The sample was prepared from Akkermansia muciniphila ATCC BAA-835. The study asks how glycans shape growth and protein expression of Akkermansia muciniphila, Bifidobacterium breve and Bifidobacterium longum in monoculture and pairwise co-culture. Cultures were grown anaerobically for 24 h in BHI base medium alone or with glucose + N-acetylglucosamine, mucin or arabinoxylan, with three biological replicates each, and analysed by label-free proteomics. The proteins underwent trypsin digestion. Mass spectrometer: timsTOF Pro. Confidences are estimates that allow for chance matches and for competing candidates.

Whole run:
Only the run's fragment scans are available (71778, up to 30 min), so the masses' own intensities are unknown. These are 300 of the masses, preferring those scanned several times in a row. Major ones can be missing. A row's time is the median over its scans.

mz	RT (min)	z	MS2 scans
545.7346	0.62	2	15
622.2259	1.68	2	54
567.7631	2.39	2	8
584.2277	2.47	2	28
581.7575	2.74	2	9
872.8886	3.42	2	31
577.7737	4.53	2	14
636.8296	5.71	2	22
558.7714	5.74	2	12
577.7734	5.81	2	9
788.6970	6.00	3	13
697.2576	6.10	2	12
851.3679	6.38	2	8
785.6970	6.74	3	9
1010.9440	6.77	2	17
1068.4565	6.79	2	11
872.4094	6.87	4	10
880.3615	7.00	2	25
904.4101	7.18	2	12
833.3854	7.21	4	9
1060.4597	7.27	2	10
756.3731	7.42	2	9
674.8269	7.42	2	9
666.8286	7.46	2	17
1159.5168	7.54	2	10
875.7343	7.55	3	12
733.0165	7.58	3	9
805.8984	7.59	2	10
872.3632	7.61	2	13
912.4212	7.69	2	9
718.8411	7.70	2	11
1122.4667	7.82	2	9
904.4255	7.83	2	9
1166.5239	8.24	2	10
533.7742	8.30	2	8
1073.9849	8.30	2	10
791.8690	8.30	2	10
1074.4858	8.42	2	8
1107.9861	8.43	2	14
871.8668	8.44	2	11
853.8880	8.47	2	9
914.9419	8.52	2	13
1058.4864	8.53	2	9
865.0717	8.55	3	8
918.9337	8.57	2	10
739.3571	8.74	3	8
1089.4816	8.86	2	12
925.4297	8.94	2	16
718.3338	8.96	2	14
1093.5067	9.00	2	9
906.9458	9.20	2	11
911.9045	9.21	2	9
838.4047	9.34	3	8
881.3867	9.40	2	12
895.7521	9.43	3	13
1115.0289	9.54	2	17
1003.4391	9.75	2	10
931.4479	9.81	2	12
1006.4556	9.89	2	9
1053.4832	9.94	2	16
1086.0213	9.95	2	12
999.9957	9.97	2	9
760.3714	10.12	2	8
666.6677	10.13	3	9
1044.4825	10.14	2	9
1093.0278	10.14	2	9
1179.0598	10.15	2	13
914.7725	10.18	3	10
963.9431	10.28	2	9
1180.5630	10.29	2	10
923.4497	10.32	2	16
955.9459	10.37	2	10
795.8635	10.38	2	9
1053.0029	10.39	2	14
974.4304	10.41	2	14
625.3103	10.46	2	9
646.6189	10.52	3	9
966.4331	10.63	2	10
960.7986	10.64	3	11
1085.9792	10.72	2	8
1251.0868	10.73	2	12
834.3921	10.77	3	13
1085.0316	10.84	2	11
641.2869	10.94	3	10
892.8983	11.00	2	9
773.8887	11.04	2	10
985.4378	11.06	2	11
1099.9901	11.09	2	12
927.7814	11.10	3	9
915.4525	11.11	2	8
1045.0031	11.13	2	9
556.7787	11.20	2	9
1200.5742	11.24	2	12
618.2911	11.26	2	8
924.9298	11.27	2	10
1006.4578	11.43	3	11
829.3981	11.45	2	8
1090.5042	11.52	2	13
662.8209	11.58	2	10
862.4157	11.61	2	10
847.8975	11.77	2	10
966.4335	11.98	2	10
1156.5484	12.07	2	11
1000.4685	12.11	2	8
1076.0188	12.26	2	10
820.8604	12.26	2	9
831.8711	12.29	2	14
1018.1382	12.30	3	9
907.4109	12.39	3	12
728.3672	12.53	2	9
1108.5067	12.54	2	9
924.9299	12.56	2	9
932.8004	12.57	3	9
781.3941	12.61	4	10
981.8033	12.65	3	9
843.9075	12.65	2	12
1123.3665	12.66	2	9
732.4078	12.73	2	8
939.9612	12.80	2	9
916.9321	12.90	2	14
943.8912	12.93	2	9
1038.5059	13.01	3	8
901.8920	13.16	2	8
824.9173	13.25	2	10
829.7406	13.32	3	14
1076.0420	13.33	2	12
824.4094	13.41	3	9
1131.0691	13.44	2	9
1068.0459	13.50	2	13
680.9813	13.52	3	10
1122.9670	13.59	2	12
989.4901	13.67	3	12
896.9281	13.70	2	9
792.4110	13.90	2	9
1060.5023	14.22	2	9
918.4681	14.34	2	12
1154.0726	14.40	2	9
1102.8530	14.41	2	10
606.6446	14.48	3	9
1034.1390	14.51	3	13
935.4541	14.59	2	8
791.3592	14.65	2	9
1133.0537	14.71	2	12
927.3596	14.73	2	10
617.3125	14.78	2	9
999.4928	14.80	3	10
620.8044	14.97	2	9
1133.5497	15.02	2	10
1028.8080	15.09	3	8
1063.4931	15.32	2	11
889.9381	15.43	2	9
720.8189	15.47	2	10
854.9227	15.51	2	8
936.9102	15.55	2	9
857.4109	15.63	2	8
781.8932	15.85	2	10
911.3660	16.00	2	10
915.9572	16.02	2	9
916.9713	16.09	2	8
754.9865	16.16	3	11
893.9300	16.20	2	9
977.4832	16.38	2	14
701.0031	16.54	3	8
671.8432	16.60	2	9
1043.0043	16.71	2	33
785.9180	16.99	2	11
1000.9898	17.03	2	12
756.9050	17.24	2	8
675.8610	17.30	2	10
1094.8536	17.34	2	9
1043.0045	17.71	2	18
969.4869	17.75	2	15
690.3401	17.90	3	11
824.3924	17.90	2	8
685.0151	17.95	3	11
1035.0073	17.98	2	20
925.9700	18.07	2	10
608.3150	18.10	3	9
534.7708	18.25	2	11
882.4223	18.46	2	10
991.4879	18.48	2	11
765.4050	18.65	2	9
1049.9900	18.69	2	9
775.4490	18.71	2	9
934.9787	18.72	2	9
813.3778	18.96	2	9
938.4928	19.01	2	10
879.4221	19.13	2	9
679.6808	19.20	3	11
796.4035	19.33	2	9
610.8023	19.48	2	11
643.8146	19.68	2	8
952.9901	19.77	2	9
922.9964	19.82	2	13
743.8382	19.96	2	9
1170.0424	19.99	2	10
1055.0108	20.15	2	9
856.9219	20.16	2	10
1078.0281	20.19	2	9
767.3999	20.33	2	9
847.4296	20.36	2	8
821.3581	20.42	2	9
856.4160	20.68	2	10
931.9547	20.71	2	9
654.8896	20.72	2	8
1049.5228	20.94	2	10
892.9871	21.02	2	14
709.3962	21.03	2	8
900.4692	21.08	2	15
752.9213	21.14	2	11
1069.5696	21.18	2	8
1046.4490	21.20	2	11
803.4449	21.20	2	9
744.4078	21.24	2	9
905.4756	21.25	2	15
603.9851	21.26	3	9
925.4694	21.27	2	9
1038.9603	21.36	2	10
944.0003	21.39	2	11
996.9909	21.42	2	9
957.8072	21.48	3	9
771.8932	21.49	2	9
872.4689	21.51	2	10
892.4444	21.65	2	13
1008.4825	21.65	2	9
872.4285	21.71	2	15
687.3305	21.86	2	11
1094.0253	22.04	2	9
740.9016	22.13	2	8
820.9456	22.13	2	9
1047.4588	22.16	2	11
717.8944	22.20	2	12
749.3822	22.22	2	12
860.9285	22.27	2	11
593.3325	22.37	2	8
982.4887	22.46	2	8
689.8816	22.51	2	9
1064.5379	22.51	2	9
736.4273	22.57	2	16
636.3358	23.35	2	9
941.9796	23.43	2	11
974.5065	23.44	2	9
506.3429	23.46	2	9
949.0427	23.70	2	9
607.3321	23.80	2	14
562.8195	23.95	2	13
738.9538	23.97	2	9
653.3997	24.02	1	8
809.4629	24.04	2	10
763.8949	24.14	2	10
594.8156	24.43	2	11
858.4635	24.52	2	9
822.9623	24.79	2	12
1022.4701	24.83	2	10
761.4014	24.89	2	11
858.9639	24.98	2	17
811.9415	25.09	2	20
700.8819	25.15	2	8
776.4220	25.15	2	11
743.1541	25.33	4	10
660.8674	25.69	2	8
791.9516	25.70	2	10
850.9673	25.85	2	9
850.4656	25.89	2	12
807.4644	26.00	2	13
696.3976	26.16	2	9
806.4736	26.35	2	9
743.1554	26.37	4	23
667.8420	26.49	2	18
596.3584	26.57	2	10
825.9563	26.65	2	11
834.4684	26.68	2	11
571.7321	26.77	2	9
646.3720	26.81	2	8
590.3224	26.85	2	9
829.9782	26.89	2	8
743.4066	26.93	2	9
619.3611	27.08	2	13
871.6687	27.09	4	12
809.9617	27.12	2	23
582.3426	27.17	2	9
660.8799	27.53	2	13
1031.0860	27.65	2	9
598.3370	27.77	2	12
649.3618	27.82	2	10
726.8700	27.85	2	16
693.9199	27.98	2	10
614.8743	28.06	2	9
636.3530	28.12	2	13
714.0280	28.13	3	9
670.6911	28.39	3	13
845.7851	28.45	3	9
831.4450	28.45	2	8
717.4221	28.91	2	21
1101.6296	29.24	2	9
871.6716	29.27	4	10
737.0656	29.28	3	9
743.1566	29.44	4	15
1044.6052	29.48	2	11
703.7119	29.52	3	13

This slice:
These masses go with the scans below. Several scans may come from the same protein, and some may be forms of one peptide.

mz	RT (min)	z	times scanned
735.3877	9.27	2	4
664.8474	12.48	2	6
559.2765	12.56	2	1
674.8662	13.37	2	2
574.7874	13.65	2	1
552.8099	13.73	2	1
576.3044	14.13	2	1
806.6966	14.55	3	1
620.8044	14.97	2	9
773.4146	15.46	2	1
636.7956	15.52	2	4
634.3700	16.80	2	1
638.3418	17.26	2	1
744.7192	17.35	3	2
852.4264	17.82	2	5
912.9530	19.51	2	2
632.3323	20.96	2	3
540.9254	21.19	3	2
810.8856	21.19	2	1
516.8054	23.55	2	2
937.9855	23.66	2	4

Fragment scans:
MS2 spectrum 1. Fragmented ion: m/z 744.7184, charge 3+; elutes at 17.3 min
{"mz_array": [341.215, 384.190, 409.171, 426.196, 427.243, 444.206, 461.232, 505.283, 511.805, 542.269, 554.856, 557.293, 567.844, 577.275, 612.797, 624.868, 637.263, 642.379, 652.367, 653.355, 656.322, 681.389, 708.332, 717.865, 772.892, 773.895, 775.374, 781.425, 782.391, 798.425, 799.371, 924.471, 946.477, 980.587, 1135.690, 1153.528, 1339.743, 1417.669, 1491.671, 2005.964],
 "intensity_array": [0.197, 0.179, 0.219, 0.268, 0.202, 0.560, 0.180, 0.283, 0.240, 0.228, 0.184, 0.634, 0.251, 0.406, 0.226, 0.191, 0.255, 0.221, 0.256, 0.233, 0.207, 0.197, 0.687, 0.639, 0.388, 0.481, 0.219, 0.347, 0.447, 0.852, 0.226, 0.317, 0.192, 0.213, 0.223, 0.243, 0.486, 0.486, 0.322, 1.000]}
Putative peptide: LINDTIQPLAASSSLSSHYSK, probability 90%
Protein: non-specific serine/threonine protein kinase (Amuc_1421, B2UKX1)
Ion assignments: y6 708.33 | y11 1153.53 | y11(2+) 577.28 | y12(2+) 612.80 | y14(2+) 717.87 | y18(2+) 946.48 | y19 2005.96 | b3 341.22 | b5 557.29 | b7 798.43 | y14-17 1417.67 | y15-18(2+) 772.89 | b6-18 652.37 | b6-17 653.36 | internal INDT 444.21

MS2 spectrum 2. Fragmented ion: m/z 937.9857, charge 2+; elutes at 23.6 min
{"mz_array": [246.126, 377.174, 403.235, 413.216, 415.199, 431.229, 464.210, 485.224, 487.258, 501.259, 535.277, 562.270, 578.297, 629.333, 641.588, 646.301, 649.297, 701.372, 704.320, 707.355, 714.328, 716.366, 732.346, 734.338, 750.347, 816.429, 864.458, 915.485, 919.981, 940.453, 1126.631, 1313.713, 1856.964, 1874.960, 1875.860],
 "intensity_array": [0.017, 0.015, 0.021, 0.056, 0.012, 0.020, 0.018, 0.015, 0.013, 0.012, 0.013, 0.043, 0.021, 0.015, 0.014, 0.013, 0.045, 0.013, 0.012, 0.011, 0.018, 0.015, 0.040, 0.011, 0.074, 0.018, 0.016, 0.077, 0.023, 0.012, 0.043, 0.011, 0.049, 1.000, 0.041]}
Putative peptide: FPSVMSTPIPQIISDSR, probability 99%
Protein: non-specific serine/threonine protein kinase (Amuc_1421, B2UKX1)
Ion assignments: y3 377.17 | y4 464.21 | y8 915.49 | y12 1313.71 | y16(2+) 864.46 | b4 431.23 | b5 562.27 | b6 649.30 | b7 750.35 | b4-18 413.22 | b7-18 732.35 | a4 403.24 | parent 1874.96 | internal PSVM 415.20

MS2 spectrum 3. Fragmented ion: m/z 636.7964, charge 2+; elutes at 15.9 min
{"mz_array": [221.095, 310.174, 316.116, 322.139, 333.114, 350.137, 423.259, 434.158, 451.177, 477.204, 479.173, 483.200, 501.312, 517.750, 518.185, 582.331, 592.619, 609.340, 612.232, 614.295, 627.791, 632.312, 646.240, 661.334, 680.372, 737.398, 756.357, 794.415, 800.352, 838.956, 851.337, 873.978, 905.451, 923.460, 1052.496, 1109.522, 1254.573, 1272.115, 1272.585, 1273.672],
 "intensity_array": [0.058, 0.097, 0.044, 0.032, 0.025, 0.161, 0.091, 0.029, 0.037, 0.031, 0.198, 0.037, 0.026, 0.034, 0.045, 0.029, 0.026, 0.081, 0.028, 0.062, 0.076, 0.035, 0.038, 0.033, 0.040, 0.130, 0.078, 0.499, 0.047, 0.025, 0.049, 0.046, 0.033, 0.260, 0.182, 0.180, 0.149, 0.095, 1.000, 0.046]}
Putative peptide: YGEEGGAWLYK, probability 99%
Protein: non-specific serine/threonine protein kinase (Amuc_1421, B2UKX1)
Ion assignments: y2 310.17 | y3 423.26 | y4 609.34 | y5 680.37 | y6 737.40 | y7 794.42 | y8 923.46 | y9 1052.50 | y10 1109.52 | b2 221.10 | b3 350.14 | b4 479.17 | y8-18 905.45 | y9-18(2+) 517.75 | b5-18 518.19 | b7-18 646.24 | a3 322.14 | parent-18(2+) 627.79 | parent 1272.59 | internal GEE 316.12

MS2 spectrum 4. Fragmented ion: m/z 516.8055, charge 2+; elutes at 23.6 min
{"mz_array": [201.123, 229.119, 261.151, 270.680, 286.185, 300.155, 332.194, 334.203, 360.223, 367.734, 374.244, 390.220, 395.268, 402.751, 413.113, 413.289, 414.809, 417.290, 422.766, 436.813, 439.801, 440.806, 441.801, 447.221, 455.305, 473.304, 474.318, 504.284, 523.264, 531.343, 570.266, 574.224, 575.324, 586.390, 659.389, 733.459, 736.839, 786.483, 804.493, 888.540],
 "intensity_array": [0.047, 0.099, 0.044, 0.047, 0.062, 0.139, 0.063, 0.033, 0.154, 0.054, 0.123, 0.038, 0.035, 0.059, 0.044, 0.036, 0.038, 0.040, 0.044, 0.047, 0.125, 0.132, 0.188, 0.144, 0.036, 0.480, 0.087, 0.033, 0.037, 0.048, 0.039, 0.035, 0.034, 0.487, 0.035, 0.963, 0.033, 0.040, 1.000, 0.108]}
Putative peptide: DLAFLLVGGK, probability 99%
Protein: non-specific serine/threonine protein kinase (Amuc_1421, B2UKX1)
Ion assignments: y3 261.15 | y4 360.22 | y5 473.30 | y6 586.39 | y7 733.46 | y8 804.49 | y8(2+) 402.75 | b2 229.12 | b3 300.16 | b4 447.22 | a2 201.12 | internal LAF 332.19 | internal FLL 374.24

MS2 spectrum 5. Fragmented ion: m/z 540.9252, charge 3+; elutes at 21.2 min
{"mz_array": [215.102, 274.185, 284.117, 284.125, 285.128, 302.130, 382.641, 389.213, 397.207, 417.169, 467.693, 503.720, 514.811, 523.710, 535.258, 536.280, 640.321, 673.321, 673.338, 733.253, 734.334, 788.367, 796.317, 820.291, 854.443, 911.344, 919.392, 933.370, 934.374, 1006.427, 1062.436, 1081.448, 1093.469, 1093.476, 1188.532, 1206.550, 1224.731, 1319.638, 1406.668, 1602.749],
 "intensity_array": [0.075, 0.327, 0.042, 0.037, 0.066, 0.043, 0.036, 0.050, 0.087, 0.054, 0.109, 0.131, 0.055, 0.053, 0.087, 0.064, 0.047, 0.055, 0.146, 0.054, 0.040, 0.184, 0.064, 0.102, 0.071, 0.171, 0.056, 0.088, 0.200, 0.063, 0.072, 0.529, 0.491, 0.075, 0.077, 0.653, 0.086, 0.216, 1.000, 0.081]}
Putative peptide: DVSLLSSMDHFDVR, probability 99%
Protein: non-specific serine/threonine protein kinase (Amuc_1421, B2UKX1)
Ion assignments: y2 274.19 | y3 389.21 | y4 536.28 | y5 673.34 | y6 788.37 | y7 919.39 | y8 1006.43 | y8(2+) 503.72 | y9 1093.48 | y10 1206.55 | y11 1319.64 | y12 1406.67 | b2 215.10 | b3 302.13 | y10-18 1188.53 | b3-18 284.13 | b4-18 397.21 | parent-17(3+) 535.26

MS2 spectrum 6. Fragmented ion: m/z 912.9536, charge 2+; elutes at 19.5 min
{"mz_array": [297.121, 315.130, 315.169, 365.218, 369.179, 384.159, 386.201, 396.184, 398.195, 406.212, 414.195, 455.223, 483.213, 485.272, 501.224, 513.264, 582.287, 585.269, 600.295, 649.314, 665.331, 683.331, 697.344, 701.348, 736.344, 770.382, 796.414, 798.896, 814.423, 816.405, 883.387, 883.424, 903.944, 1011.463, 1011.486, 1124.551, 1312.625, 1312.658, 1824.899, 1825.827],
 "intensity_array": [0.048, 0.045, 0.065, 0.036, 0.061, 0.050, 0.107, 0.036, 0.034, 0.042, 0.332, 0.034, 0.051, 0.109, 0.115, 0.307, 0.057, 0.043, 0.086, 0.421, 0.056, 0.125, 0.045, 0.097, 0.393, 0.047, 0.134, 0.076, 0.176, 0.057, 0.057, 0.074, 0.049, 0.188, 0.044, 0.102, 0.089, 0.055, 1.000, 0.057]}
Putative peptide: VEGGAVSTIQFSPEEFK, probability 99%
Protein: non-specific serine/threonine protein kinase (Amuc_1421, B2UKX1)
Ion assignments: y5 649.31 | y6 736.34 | y7 883.42 | y8 1011.49 | y9 1124.55 | y11 1312.66 | y14(2+) 770.38 | y15(2+) 798.90 | b5 414.20 | b6 513.26 | b7 600.30 | b8 701.35 | b9 814.42 | y12-18(2+) 697.34 | b5-18 396.18 | b7-18 582.29 | b8-18 683.33 | b9-18 796.41 | a5 386.20 | parent-18(2+) 903.94 | parent 1824.90 | internal EGGA 315.13

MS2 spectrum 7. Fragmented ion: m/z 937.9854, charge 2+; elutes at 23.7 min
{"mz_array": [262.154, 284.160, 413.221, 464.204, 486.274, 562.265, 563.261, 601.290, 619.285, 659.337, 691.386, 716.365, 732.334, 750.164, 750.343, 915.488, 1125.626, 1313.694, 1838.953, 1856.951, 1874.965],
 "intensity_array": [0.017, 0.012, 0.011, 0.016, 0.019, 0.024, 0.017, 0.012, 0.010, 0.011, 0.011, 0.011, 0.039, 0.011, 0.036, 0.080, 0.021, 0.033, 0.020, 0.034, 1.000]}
The same precursor as scan 2 and at about the same time. Recurring here: scan 2's b5, b7, y4, y8 and y12.
Putative peptide: FPSVMSTPIPQIISDSR, probability 90%
Protein: non-specific serine/threonine protein kinase (Amuc_1421, B2UKX1)
Ion assignments: y2 262.15 | y4 464.20 | y8 915.49 | y10 1125.63 | y12 1313.69 | b5 562.27 | b7 750.34 | b4-18 413.22 | b7-18 732.33 | parent 1874.97

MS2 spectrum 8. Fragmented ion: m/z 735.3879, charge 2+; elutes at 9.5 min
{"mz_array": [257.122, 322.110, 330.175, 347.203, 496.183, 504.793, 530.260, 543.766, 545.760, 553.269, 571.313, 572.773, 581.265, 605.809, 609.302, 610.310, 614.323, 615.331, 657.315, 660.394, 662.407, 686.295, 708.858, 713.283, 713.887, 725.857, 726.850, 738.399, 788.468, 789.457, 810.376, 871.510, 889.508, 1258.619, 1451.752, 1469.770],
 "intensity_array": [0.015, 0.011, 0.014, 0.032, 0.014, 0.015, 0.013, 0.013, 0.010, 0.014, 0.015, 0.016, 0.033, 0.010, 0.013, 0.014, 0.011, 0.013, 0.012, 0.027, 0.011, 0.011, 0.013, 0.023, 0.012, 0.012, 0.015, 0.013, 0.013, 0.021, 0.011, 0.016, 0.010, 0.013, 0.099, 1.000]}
Putative peptide: IESNHTQTVLATR, probability 90%
Protein: non-specific serine/threonine protein kinase (Amuc_1421, B2UKX1)
Ion assignments: y3 347.20 | y6 660.39 | y7 788.47 | y8 889.51 | y11(2+) 614.32 | b5 581.27 | b7 810.38 | y3-17 330.18 | y8-18 871.51 | y11-17(2+) 605.81 | a5 553.27 | parent 1469.77

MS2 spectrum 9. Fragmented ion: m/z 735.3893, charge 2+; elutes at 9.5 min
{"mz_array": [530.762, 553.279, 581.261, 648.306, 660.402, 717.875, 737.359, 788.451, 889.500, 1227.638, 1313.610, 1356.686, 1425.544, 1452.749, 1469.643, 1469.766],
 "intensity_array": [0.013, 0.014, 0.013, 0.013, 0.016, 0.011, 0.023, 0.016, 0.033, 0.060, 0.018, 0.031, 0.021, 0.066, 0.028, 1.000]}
The same precursor as scan 8 and at about the same time. Shared peaks include scan 8's b5, y6, y7 and y8.
Putative peptide: IESNHTQTVLATR, probability 90%
Protein: non-specific serine/threonine protein kinase (Amuc_1421, B2UKX1)
Ion assignments: y6 660.40 | y7 788.45 | y8 889.50 | y11 1227.64 | y12 1356.69 | b5 581.26 | b10-18(2+) 553.28 | parent 1469.77

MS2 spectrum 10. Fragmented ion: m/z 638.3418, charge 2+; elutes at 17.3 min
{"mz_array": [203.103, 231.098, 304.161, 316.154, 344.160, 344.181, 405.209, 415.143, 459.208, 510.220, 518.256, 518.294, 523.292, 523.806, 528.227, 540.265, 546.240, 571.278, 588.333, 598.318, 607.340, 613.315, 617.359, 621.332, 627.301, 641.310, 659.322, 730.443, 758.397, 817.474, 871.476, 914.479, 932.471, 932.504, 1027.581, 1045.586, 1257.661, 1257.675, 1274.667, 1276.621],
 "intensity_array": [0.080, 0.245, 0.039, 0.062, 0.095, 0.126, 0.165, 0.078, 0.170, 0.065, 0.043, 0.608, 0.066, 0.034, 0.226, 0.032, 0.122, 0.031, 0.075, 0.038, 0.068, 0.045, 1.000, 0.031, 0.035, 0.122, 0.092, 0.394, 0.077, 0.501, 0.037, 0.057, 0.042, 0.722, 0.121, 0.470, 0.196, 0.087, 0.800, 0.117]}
Putative peptide: TEIDSIVLTER, probability 99%
Protein: non-specific serine/threonine protein kinase (Amuc_1421, B2UKX1)
Ion assignments: y2 304.16 | y3 405.21 | y4 518.29 | y5 617.36 | y6 730.44 | y7 817.47 | y8 932.50 | y9 1045.59 | y9(2+) 523.29 | b2 231.10 | b3 344.18 | b4 459.21 | b5 546.24 | b6 659.32 | b7 758.40 | b8 871.48 | y9-18 1027.58 | b5-18 528.23 | b6-18 641.31 | a2 203.10

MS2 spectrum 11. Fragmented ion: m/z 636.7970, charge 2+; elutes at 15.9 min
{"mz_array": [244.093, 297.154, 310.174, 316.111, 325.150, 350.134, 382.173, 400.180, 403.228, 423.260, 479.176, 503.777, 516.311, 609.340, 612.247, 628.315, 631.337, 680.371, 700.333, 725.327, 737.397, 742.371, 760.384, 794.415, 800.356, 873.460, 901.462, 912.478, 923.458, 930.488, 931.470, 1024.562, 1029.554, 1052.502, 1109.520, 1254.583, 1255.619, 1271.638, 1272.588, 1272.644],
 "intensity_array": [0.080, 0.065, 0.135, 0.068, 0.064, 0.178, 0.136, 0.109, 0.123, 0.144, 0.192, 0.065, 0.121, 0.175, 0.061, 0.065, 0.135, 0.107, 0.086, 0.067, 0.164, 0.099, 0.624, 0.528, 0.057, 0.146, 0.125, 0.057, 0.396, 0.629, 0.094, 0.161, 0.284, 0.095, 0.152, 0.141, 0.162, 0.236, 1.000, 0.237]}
The same precursor as scan 3 and at about the same time. Shared peaks include that scan's y3, y4, y5, y6, y7, y8, y9 and y10.
Putative peptide: YGEEGGAWLYK, probability 99%
Protein: non-specific serine/threonine protein kinase (Amuc_1421, B2UKX1)
Ion assignments: y2 310.17 | y3 423.26 | y4 609.34 | y5 680.37 | y6 737.40 | y7 794.42 | y8 923.46 | y9 1052.50 | y10 1109.52 | b3 350.13 | b4 479.18 | parent 1272.59 | internal EGG 244.09 | internal GEE 316.11

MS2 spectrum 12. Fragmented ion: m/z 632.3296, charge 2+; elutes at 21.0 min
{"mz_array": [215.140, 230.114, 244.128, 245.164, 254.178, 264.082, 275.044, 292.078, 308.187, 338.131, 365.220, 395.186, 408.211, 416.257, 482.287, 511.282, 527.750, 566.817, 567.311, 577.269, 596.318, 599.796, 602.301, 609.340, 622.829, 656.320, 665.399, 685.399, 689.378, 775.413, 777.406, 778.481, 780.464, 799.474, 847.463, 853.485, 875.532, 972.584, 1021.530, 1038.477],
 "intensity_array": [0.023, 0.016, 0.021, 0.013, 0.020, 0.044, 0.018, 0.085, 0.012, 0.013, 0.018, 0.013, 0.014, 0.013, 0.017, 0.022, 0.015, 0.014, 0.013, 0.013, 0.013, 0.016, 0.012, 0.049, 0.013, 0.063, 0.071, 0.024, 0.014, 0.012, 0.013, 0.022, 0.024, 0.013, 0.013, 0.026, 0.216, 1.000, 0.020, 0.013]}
Putative peptide: MC[Carbamidomethyl]PPLYLTIR, probability 99%
Protein: non-specific serine/threonine protein kinase (Amuc_1421, B2UKX1)
Ion assignments: y5 665.40 | y6 778.48 | y7 875.53 | y8 972.58 | y9(2+) 566.82 | b2 292.08 | a2 264.08 | internal LT 215.14

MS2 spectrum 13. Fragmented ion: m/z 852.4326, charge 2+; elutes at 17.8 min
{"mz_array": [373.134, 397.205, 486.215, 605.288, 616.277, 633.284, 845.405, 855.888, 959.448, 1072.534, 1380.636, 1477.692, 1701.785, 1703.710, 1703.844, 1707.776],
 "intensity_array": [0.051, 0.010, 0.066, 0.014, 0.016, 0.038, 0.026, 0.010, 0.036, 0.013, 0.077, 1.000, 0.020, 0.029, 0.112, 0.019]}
Putative peptide: LLPPPSWNESSVYSK, probability 60%; alternatively another sequence or form, probability 40%
Protein: non-specific serine/threonine protein kinase (Amuc_1421, B2UKX1), if the peptide is right
Ion assignments: y3 397.21 | y12 1380.64 | y13 1477.69 | y11-18(2+) 633.28

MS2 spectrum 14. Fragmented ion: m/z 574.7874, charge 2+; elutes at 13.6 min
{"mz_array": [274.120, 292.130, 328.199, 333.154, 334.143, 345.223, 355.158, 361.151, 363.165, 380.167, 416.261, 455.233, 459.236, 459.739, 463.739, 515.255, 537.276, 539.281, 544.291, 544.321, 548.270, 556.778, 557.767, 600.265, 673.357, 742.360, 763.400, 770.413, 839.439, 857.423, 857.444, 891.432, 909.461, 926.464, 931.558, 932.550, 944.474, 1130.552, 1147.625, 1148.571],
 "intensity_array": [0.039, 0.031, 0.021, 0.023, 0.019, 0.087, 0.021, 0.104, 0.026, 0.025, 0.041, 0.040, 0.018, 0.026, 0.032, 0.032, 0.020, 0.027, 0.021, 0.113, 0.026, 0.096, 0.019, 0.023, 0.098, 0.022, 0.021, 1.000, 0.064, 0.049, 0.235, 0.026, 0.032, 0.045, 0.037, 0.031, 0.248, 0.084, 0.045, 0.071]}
Putative peptide: GFSSPEQALGR, probability 99%
Protein: non-specific serine/threonine protein kinase (Amuc_1421, B2UKX1)
Ion assignments: y3 345.22 | y4 416.26 | y5 544.32 | y6 673.36 | y7 770.41 | y8 857.44 | y9 944.47 | b3 292.13 | y3-17 328.20 | y8-18 839.44 | y9-18 926.46 | y9-18(2+) 463.74 | y10-18(2+) 537.28 | b3-18 274.12 | b4-18 361.15 | parent 1148.57 | internal PEQ 355.16 | internal PEQAL 539.28

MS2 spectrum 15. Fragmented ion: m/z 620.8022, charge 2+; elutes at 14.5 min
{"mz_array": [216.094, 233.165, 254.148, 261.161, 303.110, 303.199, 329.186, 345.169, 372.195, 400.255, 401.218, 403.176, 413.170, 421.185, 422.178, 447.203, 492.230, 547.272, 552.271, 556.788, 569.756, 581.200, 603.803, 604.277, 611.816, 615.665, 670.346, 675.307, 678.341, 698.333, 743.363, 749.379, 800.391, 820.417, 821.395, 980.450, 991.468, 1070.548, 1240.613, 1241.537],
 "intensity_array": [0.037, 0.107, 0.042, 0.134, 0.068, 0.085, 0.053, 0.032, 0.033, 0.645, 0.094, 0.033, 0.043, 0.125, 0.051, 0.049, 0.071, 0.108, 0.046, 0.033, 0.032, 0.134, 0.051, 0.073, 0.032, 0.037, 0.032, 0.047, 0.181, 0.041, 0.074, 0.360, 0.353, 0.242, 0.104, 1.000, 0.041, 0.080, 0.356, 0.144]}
Putative peptide: FIC[Carbamidomethyl]AAYDPGVK, probability 99%
Protein: non-specific serine/threonine protein kinase (Amuc_1421, B2UKX1)
Ion assignments: y3 303.20 | y4 400.26 | y6 678.34 | y7 749.38 | y8 820.42 | y9 980.45 | y10(2+) 547.27 | b2 261.16 | b3 421.19 | b4 492.23 | b3-18 403.18 | a2 233.17 | internal PGV 254.15 | internal C[Carbamidomethyl]AA 303.11

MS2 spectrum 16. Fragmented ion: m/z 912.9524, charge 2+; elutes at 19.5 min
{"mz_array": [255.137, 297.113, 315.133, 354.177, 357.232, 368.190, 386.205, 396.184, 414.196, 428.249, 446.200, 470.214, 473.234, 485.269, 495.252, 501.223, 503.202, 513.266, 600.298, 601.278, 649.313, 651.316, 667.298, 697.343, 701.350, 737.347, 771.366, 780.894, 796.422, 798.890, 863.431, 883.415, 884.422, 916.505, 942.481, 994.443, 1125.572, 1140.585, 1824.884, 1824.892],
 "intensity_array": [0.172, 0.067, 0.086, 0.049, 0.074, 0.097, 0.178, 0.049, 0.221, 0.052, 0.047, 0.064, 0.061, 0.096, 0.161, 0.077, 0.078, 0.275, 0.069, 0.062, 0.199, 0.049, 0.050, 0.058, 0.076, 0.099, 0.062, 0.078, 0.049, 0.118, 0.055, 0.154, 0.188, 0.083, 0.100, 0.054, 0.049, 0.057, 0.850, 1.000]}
Same precursor as scan 6 and at about the same time. Shared peaks include that scan's b5, b6, b7, b8, y5, y7 and y15(2+).
Putative peptide: VEGGAVSTIQFSPEEFK, probability 99%
Protein: non-specific serine/threonine protein kinase (Amuc_1421, B2UKX1)
Ion assignments: y5 649.31 | y7 883.42 | y15(2+) 798.89 | y16(2+) 863.43 | b5 414.20 | b6 513.27 | b7 600.30 | b8 701.35 | b10 942.48 | y8-17 994.44 | y12-18(2+) 697.34 | b5-18 396.18 | b6-18 495.25 | b9-18 796.42 | a6 485.27 | parent 1824.89

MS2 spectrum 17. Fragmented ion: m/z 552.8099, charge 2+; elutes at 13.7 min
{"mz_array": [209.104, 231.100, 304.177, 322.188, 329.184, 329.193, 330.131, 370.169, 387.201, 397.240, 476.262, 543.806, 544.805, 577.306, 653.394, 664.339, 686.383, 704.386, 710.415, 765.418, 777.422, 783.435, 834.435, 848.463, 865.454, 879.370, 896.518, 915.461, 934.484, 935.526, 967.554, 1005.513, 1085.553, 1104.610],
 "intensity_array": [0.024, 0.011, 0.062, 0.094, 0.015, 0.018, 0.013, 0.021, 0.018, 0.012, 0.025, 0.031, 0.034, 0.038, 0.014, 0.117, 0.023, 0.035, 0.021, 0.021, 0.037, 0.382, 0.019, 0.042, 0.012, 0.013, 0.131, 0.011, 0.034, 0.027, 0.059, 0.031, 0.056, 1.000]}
Putative peptide: HALPSVLPDR, probability 99%
Protein: non-specific serine/threonine protein kinase (Amuc_1421, B2UKX1)
Ion assignments: y3 387.20 | y6 686.38 | y7 783.44 | y8 896.52 | y9 967.55 | b2 209.10 | b3 322.19 | y3-17 370.17 | y7-18 765.42 | b3-18 304.18 | parent-18(2+) 543.81 | parent 1104.61

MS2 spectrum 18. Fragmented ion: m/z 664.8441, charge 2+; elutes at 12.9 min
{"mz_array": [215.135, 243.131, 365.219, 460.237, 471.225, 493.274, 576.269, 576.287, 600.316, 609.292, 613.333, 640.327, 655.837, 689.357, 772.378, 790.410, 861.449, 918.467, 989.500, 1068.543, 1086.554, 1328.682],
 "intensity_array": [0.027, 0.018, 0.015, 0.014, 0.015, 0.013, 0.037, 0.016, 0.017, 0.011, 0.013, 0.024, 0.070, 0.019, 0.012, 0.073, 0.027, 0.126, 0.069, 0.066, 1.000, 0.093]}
Putative peptide: ELPAGATLEHYK, probability 99%
Protein: non-specific serine/threonine protein kinase (Amuc_1421, B2UKX1)
Ion assignments: y4 576.27 | y5 689.36 | y6 790.41 | y7 861.45 | y8 918.47 | y9 989.50 | y10 1086.55 | y11(2+) 600.32 | b2 243.13 | b7 640.33 | y10-18 1068.54 | a2 215.14 | parent-18(2+) 655.84 | parent 1328.68

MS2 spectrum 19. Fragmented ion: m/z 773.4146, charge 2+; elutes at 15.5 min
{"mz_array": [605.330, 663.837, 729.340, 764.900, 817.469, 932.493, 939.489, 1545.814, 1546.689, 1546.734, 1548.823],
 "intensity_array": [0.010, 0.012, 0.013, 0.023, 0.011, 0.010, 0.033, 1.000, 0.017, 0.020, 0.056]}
Compared with scan 10, the neutral mass is about 270.15 Da heavier. Recurring here: that scan's y7 and y8. Shifted by that mass: that scan's b4 to 729.34 (b6 here).
Putative peptide: NRTEIDSIVLTER, probability 60%; alternatively another sequence or form, probability 40%
Protein: non-specific serine/threonine protein kinase (Amuc_1421, B2UKX1), if the peptide is right
Ion assignments: y7 817.47 | y8 932.49 | b6 729.34 | parent-17(2+) 764.90 | parent 1545.81

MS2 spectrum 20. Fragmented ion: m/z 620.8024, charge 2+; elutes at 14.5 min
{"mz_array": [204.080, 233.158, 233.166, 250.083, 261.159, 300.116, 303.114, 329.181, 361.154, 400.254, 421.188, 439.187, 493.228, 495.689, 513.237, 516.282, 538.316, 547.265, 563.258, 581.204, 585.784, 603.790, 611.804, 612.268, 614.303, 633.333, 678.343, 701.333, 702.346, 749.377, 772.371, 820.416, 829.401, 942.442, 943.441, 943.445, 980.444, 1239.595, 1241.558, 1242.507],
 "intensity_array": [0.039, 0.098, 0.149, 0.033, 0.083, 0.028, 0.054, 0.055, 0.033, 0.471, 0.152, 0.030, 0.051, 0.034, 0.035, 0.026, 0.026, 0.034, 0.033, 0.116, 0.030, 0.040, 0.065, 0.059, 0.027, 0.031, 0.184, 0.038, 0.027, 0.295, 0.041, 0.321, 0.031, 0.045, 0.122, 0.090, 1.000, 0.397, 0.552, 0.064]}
Same precursor as scan 15 and at about the same time. The peaks in common include scan 15's b2, b3, y4, y6, y7, y8, y9 and y10(2+).
Putative peptide: FIC[Carbamidomethyl]AAYDPGVK, probability 99%
Protein: non-specific serine/threonine protein kinase (Amuc_1421, B2UKX1)
Ion assignments: y4 400.25 | y6 678.34 | y7 749.38 | y8 820.42 | y9 980.44 | y10(2+) 547.27 | b2 261.16 | b3 421.19 | b5 563.26 | a2 233.17 | parent-18(2+) 611.80

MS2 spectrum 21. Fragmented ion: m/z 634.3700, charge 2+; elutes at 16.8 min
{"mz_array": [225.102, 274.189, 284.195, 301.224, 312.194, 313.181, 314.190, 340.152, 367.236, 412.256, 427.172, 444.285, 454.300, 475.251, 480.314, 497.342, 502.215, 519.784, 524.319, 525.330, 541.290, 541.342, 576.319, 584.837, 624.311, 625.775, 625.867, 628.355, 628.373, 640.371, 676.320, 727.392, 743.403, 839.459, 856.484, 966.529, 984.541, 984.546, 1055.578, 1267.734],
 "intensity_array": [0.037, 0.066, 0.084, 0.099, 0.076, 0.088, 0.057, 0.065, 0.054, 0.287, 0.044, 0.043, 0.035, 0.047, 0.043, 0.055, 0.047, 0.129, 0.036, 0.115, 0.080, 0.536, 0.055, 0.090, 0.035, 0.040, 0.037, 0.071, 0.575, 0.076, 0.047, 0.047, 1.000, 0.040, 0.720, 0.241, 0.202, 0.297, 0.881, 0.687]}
Putative peptide: VLAQLDSPGIVR, probability 99%
Protein: non-specific serine/threonine protein kinase (Amuc_1421, B2UKX1)
Ion assignments: y2 274.19 | y4 444.29 | y5 541.34 | y6 628.37 | y7 743.40 | y8 856.48 | y9 984.55 | y10 1055.58 | y11(2+) 584.84 | b3 284.20 | b4 412.26 | b5 525.33 | b6 640.37 | b7 727.39 | y5-17 524.32 | y8-17 839.46 | y9-18 966.53 | y10-17(2+) 519.78 | y11-17(2+) 576.32 | a5 497.34 | parent-17(2+) 625.87 | parent 1267.73

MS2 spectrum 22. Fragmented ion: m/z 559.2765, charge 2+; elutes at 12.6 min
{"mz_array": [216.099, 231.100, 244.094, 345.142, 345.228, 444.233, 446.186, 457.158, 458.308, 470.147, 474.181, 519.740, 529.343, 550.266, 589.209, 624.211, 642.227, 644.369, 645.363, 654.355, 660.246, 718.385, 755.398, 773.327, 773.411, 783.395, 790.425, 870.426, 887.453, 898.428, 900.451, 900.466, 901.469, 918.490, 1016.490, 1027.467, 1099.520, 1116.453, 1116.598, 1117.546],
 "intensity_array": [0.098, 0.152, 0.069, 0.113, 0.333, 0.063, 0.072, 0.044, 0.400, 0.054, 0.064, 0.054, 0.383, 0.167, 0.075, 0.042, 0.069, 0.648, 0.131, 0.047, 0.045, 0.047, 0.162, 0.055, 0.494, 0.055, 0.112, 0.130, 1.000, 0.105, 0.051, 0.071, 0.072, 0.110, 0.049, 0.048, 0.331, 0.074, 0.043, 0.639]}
Putative peptide: TENEDALGLR, probability 99%
Protein: non-specific serine/threonine protein kinase (Amuc_1421, B2UKX1)
Ion assignments: y3 345.23 | y4 458.31 | y5 529.34 | y6 644.37 | y7 773.41 | y8 887.45 | y8(2+) 444.23 | y9 1016.49 | b2 231.10 | b3 345.14 | b4 474.18 | b5 589.21 | b6 660.25 | b7 773.33 | y7-18 755.40 | y8-17 870.43 | b4-17 457.16 | b6-18 642.23 | a4 446.19 | parent-18(2+) 550.27 | parent 1117.55 | internal EN-28 216.10 | internal EN 244.09

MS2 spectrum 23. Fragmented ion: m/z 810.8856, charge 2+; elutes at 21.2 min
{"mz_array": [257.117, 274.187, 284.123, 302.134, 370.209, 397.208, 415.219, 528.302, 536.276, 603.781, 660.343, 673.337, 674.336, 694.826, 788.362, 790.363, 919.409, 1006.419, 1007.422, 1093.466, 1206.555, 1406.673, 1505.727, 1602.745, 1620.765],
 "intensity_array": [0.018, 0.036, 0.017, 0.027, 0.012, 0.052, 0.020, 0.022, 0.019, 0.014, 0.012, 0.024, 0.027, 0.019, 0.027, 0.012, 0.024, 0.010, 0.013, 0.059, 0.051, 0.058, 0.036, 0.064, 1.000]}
The same neutral mass as scan 5, at another charge and at about the same time. Recurring here: that scan's y2, y4, y5, y6, y7, y9, y10 and y12.
Putative peptide: DVSLLSSMDHFDVR, probability 99%
Protein: non-specific serine/threonine protein kinase (Amuc_1421, B2UKX1)
Ion assignments: y2 274.19 | y4 536.28 | y5 673.34 | y6 788.36 | y7 919.41 | y9 1093.47 | y10 1206.56 | y10(2+) 603.78 | y12 1406.67 | y13 1505.73 | b3 302.13 | b4 415.22 | b5 528.30 | y12-18(2+) 694.83 | b3-18 284.12 | b4-18 397.21 | parent 1620.77

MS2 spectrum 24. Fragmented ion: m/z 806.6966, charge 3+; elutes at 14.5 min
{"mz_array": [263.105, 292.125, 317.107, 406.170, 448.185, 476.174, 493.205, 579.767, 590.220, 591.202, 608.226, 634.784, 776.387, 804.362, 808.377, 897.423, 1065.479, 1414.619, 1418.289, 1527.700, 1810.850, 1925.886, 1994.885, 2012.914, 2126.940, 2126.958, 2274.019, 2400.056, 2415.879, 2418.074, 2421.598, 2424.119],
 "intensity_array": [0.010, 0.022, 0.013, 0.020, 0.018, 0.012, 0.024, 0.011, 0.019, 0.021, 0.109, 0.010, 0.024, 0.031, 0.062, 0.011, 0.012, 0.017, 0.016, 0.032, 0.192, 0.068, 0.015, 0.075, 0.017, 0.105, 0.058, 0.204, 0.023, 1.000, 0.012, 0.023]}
Putative peptide: SGFNSDPVSLEQDEHSDNVSVR, probability 90%
Protein: non-specific serine/threonine protein kinase (Amuc_1421, B2UKX1)
Ion assignments: y7 776.39 | y12 1414.62 | y13 1527.70 | y16 1810.85 | y17 1925.89 | y18 2012.91 | y19 2126.96 | y20 2274.02 | b3 292.13 | b4 406.17 | b5 493.21 | b6 608.23 | b8 804.36 | y11-17(2+) 634.78 | y16-17(2+) 897.42 | y18-18 1994.89 | b5-17 476.17 | b6-18 590.22 | b6-17 591.20 | parent 2418.07 | internal NSD 317.11

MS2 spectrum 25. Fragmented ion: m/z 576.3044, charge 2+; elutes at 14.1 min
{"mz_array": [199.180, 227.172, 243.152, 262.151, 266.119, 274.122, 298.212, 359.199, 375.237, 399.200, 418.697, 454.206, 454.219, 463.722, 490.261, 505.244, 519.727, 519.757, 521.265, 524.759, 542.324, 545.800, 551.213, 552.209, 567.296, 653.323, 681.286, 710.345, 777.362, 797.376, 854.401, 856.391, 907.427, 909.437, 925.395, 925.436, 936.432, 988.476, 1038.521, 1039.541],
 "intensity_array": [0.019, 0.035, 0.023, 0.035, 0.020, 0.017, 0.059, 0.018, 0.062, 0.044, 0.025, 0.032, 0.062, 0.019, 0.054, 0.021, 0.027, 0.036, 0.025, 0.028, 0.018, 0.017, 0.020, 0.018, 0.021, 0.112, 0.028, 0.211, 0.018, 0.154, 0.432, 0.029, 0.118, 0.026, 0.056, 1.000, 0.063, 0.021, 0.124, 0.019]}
Putative peptide: LLAGSGYDLSR, probability 99%
Protein: non-specific serine/threonine protein kinase (Amuc_1421, B2UKX1)
Ion assignments: y2 262.15 | y3 375.24 | y4 490.26 | y5 653.32 | y6 710.35 | y7 797.38 | y8 854.40 | y9 925.44 | y10 1038.52 | y10(2+) 519.76 | b2 227.17 | b3 298.21 | y8-18(2+) 418.70 | y9-18 907.43 | y9-18(2+) 454.22 | a2 199.18 | parent-18(2+) 567.30

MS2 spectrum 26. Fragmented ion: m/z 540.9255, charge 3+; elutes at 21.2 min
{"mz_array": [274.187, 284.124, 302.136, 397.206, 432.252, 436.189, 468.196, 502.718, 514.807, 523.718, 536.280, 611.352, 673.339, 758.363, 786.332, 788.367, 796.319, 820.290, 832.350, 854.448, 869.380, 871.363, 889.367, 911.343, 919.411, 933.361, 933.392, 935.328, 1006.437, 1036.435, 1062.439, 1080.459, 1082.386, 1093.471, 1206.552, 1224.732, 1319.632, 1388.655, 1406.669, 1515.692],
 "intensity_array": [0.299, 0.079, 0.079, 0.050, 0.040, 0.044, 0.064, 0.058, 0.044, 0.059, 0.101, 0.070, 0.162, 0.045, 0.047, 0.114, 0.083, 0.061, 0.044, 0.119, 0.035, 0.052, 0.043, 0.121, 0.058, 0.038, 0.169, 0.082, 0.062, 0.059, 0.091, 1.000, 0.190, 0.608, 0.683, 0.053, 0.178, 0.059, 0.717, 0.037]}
Same precursor as scan 5 and at about the same time. Recurring here: scan 5's y5, y6, y7, y8, y9, y10, y11 and y12.
Putative peptide: DVSLLSSMDHFDVR, probability 99%
Protein: non-specific serine/threonine protein kinase (Amuc_1421, B2UKX1)
Ion assignments: y2 274.19 | y4 536.28 | y5 673.34 | y6 788.37 | y7 919.41 | y8 1006.44 | y9 1093.47 | y10 1206.55 | y11 1319.63 | y12 1406.67 | b3 302.14 | y12-18 1388.66 | b3-18 284.12 | b4-18 397.21

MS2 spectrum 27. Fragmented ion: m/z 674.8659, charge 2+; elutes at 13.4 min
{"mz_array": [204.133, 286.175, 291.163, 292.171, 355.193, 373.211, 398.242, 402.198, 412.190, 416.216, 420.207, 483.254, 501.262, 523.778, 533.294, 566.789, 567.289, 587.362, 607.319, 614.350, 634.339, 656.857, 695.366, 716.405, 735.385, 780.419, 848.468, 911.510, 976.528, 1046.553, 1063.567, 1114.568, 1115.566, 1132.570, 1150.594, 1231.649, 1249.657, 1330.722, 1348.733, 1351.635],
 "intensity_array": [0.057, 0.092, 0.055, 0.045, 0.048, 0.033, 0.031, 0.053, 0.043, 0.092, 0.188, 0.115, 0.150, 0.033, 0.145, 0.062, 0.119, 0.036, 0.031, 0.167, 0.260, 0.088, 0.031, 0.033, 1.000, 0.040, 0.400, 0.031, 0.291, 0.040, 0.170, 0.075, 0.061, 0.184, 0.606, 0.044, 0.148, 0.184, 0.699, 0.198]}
Putative peptide: VVSSQITTLESGK, probability 99%
Protein: non-specific serine/threonine protein kinase (Amuc_1421, B2UKX1)
Ion assignments: y2 204.13 | y3 291.16 | y4 420.21 | y5 533.29 | y6 634.34 | y7 735.39 | y8 848.47 | y9 976.53 | y10 1063.57 | y11 1150.59 | y12 1249.66 | b3 286.18 | b4 373.21 | b5 501.26 | b6 614.35 | y4-18 402.20 | y10-17(2+) 523.78 | y11-18 1132.57 | y11-18(2+) 566.79 | y11-17(2+) 567.29 | y12-18 1231.65 | b4-18 355.19 | b5-18 483.25 | b9-18 911.51 | parent 1348.73 | internal SSQI 416.22

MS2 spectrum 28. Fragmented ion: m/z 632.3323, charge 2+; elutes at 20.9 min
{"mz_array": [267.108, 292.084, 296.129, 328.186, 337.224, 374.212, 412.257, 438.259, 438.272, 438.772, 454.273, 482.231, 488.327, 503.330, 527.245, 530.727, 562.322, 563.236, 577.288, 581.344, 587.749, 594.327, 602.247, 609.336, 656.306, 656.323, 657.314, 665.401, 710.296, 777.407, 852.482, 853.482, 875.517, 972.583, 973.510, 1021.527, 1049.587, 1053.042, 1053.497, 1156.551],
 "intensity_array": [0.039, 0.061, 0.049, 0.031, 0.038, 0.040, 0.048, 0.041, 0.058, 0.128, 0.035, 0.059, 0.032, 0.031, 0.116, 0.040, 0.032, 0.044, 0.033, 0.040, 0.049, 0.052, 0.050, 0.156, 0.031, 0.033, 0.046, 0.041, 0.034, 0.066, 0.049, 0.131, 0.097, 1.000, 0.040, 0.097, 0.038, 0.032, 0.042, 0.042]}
Same precursor as scan 12 and at about the same time. Shared peaks include scan 12's b2, y5 and y8.
Putative peptide: MC[Carbamidomethyl]PPLYLTIR, probability 80%; alternatively another sequence or form, probability 20%
Protein: non-specific serine/threonine protein kinase (Amuc_1421, B2UKX1), if the peptide is right
Ion assignments: y5 665.40 | y7(2+) 438.27 | y8 972.58 | b2 292.08

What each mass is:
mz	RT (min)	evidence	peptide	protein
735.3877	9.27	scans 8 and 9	IESNHTQTVLATR	non-specific serine/threonine protein kinase (B2UKX1)
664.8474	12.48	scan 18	ELPAGATLEHYK	non-specific serine/threonine protein kinase (B2UKX1)
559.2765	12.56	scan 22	TENEDALGLR	non-specific serine/threonine protein kinase (B2UKX1)
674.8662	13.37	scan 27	VVSSQITTLESGK	non-specific serine/threonine protein kinase (B2UKX1)
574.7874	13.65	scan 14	GFSSPEQALGR	non-specific serine/threonine protein kinase (B2UKX1)
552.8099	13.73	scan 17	HALPSVLPDR	non-specific serine/threonine protein kinase (B2UKX1)
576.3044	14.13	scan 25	LLAGSGYDLSR	non-specific serine/threonine protein kinase (B2UKX1)
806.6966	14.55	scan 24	SGFNSDPVSLEQDEHSDNVSVR	non-specific serine/threonine protein kinase (B2UKX1)
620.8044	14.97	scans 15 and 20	FIC[Carbamidomethyl]AAYDPGVK	non-specific serine/threonine protein kinase (B2UKX1)
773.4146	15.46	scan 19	NRTEIDSIVLTER (uncertain)	non-specific serine/threonine protein kinase (B2UKX1), if the peptide is right
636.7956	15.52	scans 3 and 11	YGEEGGAWLYK	non-specific serine/threonine protein kinase (B2UKX1)
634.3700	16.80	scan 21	VLAQLDSPGIVR	non-specific serine/threonine protein kinase (B2UKX1)
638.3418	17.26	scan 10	TEIDSIVLTER	non-specific serine/threonine protein kinase (B2UKX1)
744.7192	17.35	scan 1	LINDTIQPLAASSSLSSHYSK	non-specific serine/threonine protein kinase (B2UKX1)
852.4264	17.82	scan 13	LLPPPSWNESSVYSK (uncertain)	non-specific serine/threonine protein kinase (B2UKX1), if the peptide is right
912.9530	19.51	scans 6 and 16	VEGGAVSTIQFSPEEFK	non-specific serine/threonine protein kinase (B2UKX1)
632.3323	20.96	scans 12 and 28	MC[Carbamidomethyl]PPLYLTIR	non-specific serine/threonine protein kinase (B2UKX1)
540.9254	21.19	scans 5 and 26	DVSLLSSMDHFDVR	non-specific serine/threonine protein kinase (B2UKX1)
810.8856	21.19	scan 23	DVSLLSSMDHFDVR	non-specific serine/threonine protein kinase (B2UKX1)
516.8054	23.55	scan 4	DLAFLLVGGK	non-specific serine/threonine protein kinase (B2UKX1)
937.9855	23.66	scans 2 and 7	FPSVMSTPIPQIISDSR	non-specific serine/threonine protein kinase (B2UKX1)

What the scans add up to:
- Scans 1, 2, 3, 4, 5, 6, 7, 8, 9, 10, 11, 12, 14, 15, 16, 17, 18, 20, 21, 22, 23, 24, 25, 26 and 27: 18 peptides of non-specific serine/threonine protein kinase (Amuc_1421, B2UKX1). These scans cover residues 4-25, 45-56, 125-136, 226-249, 281-301, 331-347, 403-443, 452-461, 477-486, 543-555, 563-573, 597-607, 638-648, 660-669 and 731-741 of its 871 residues. Scans 13, 19 and 28 may belong here too.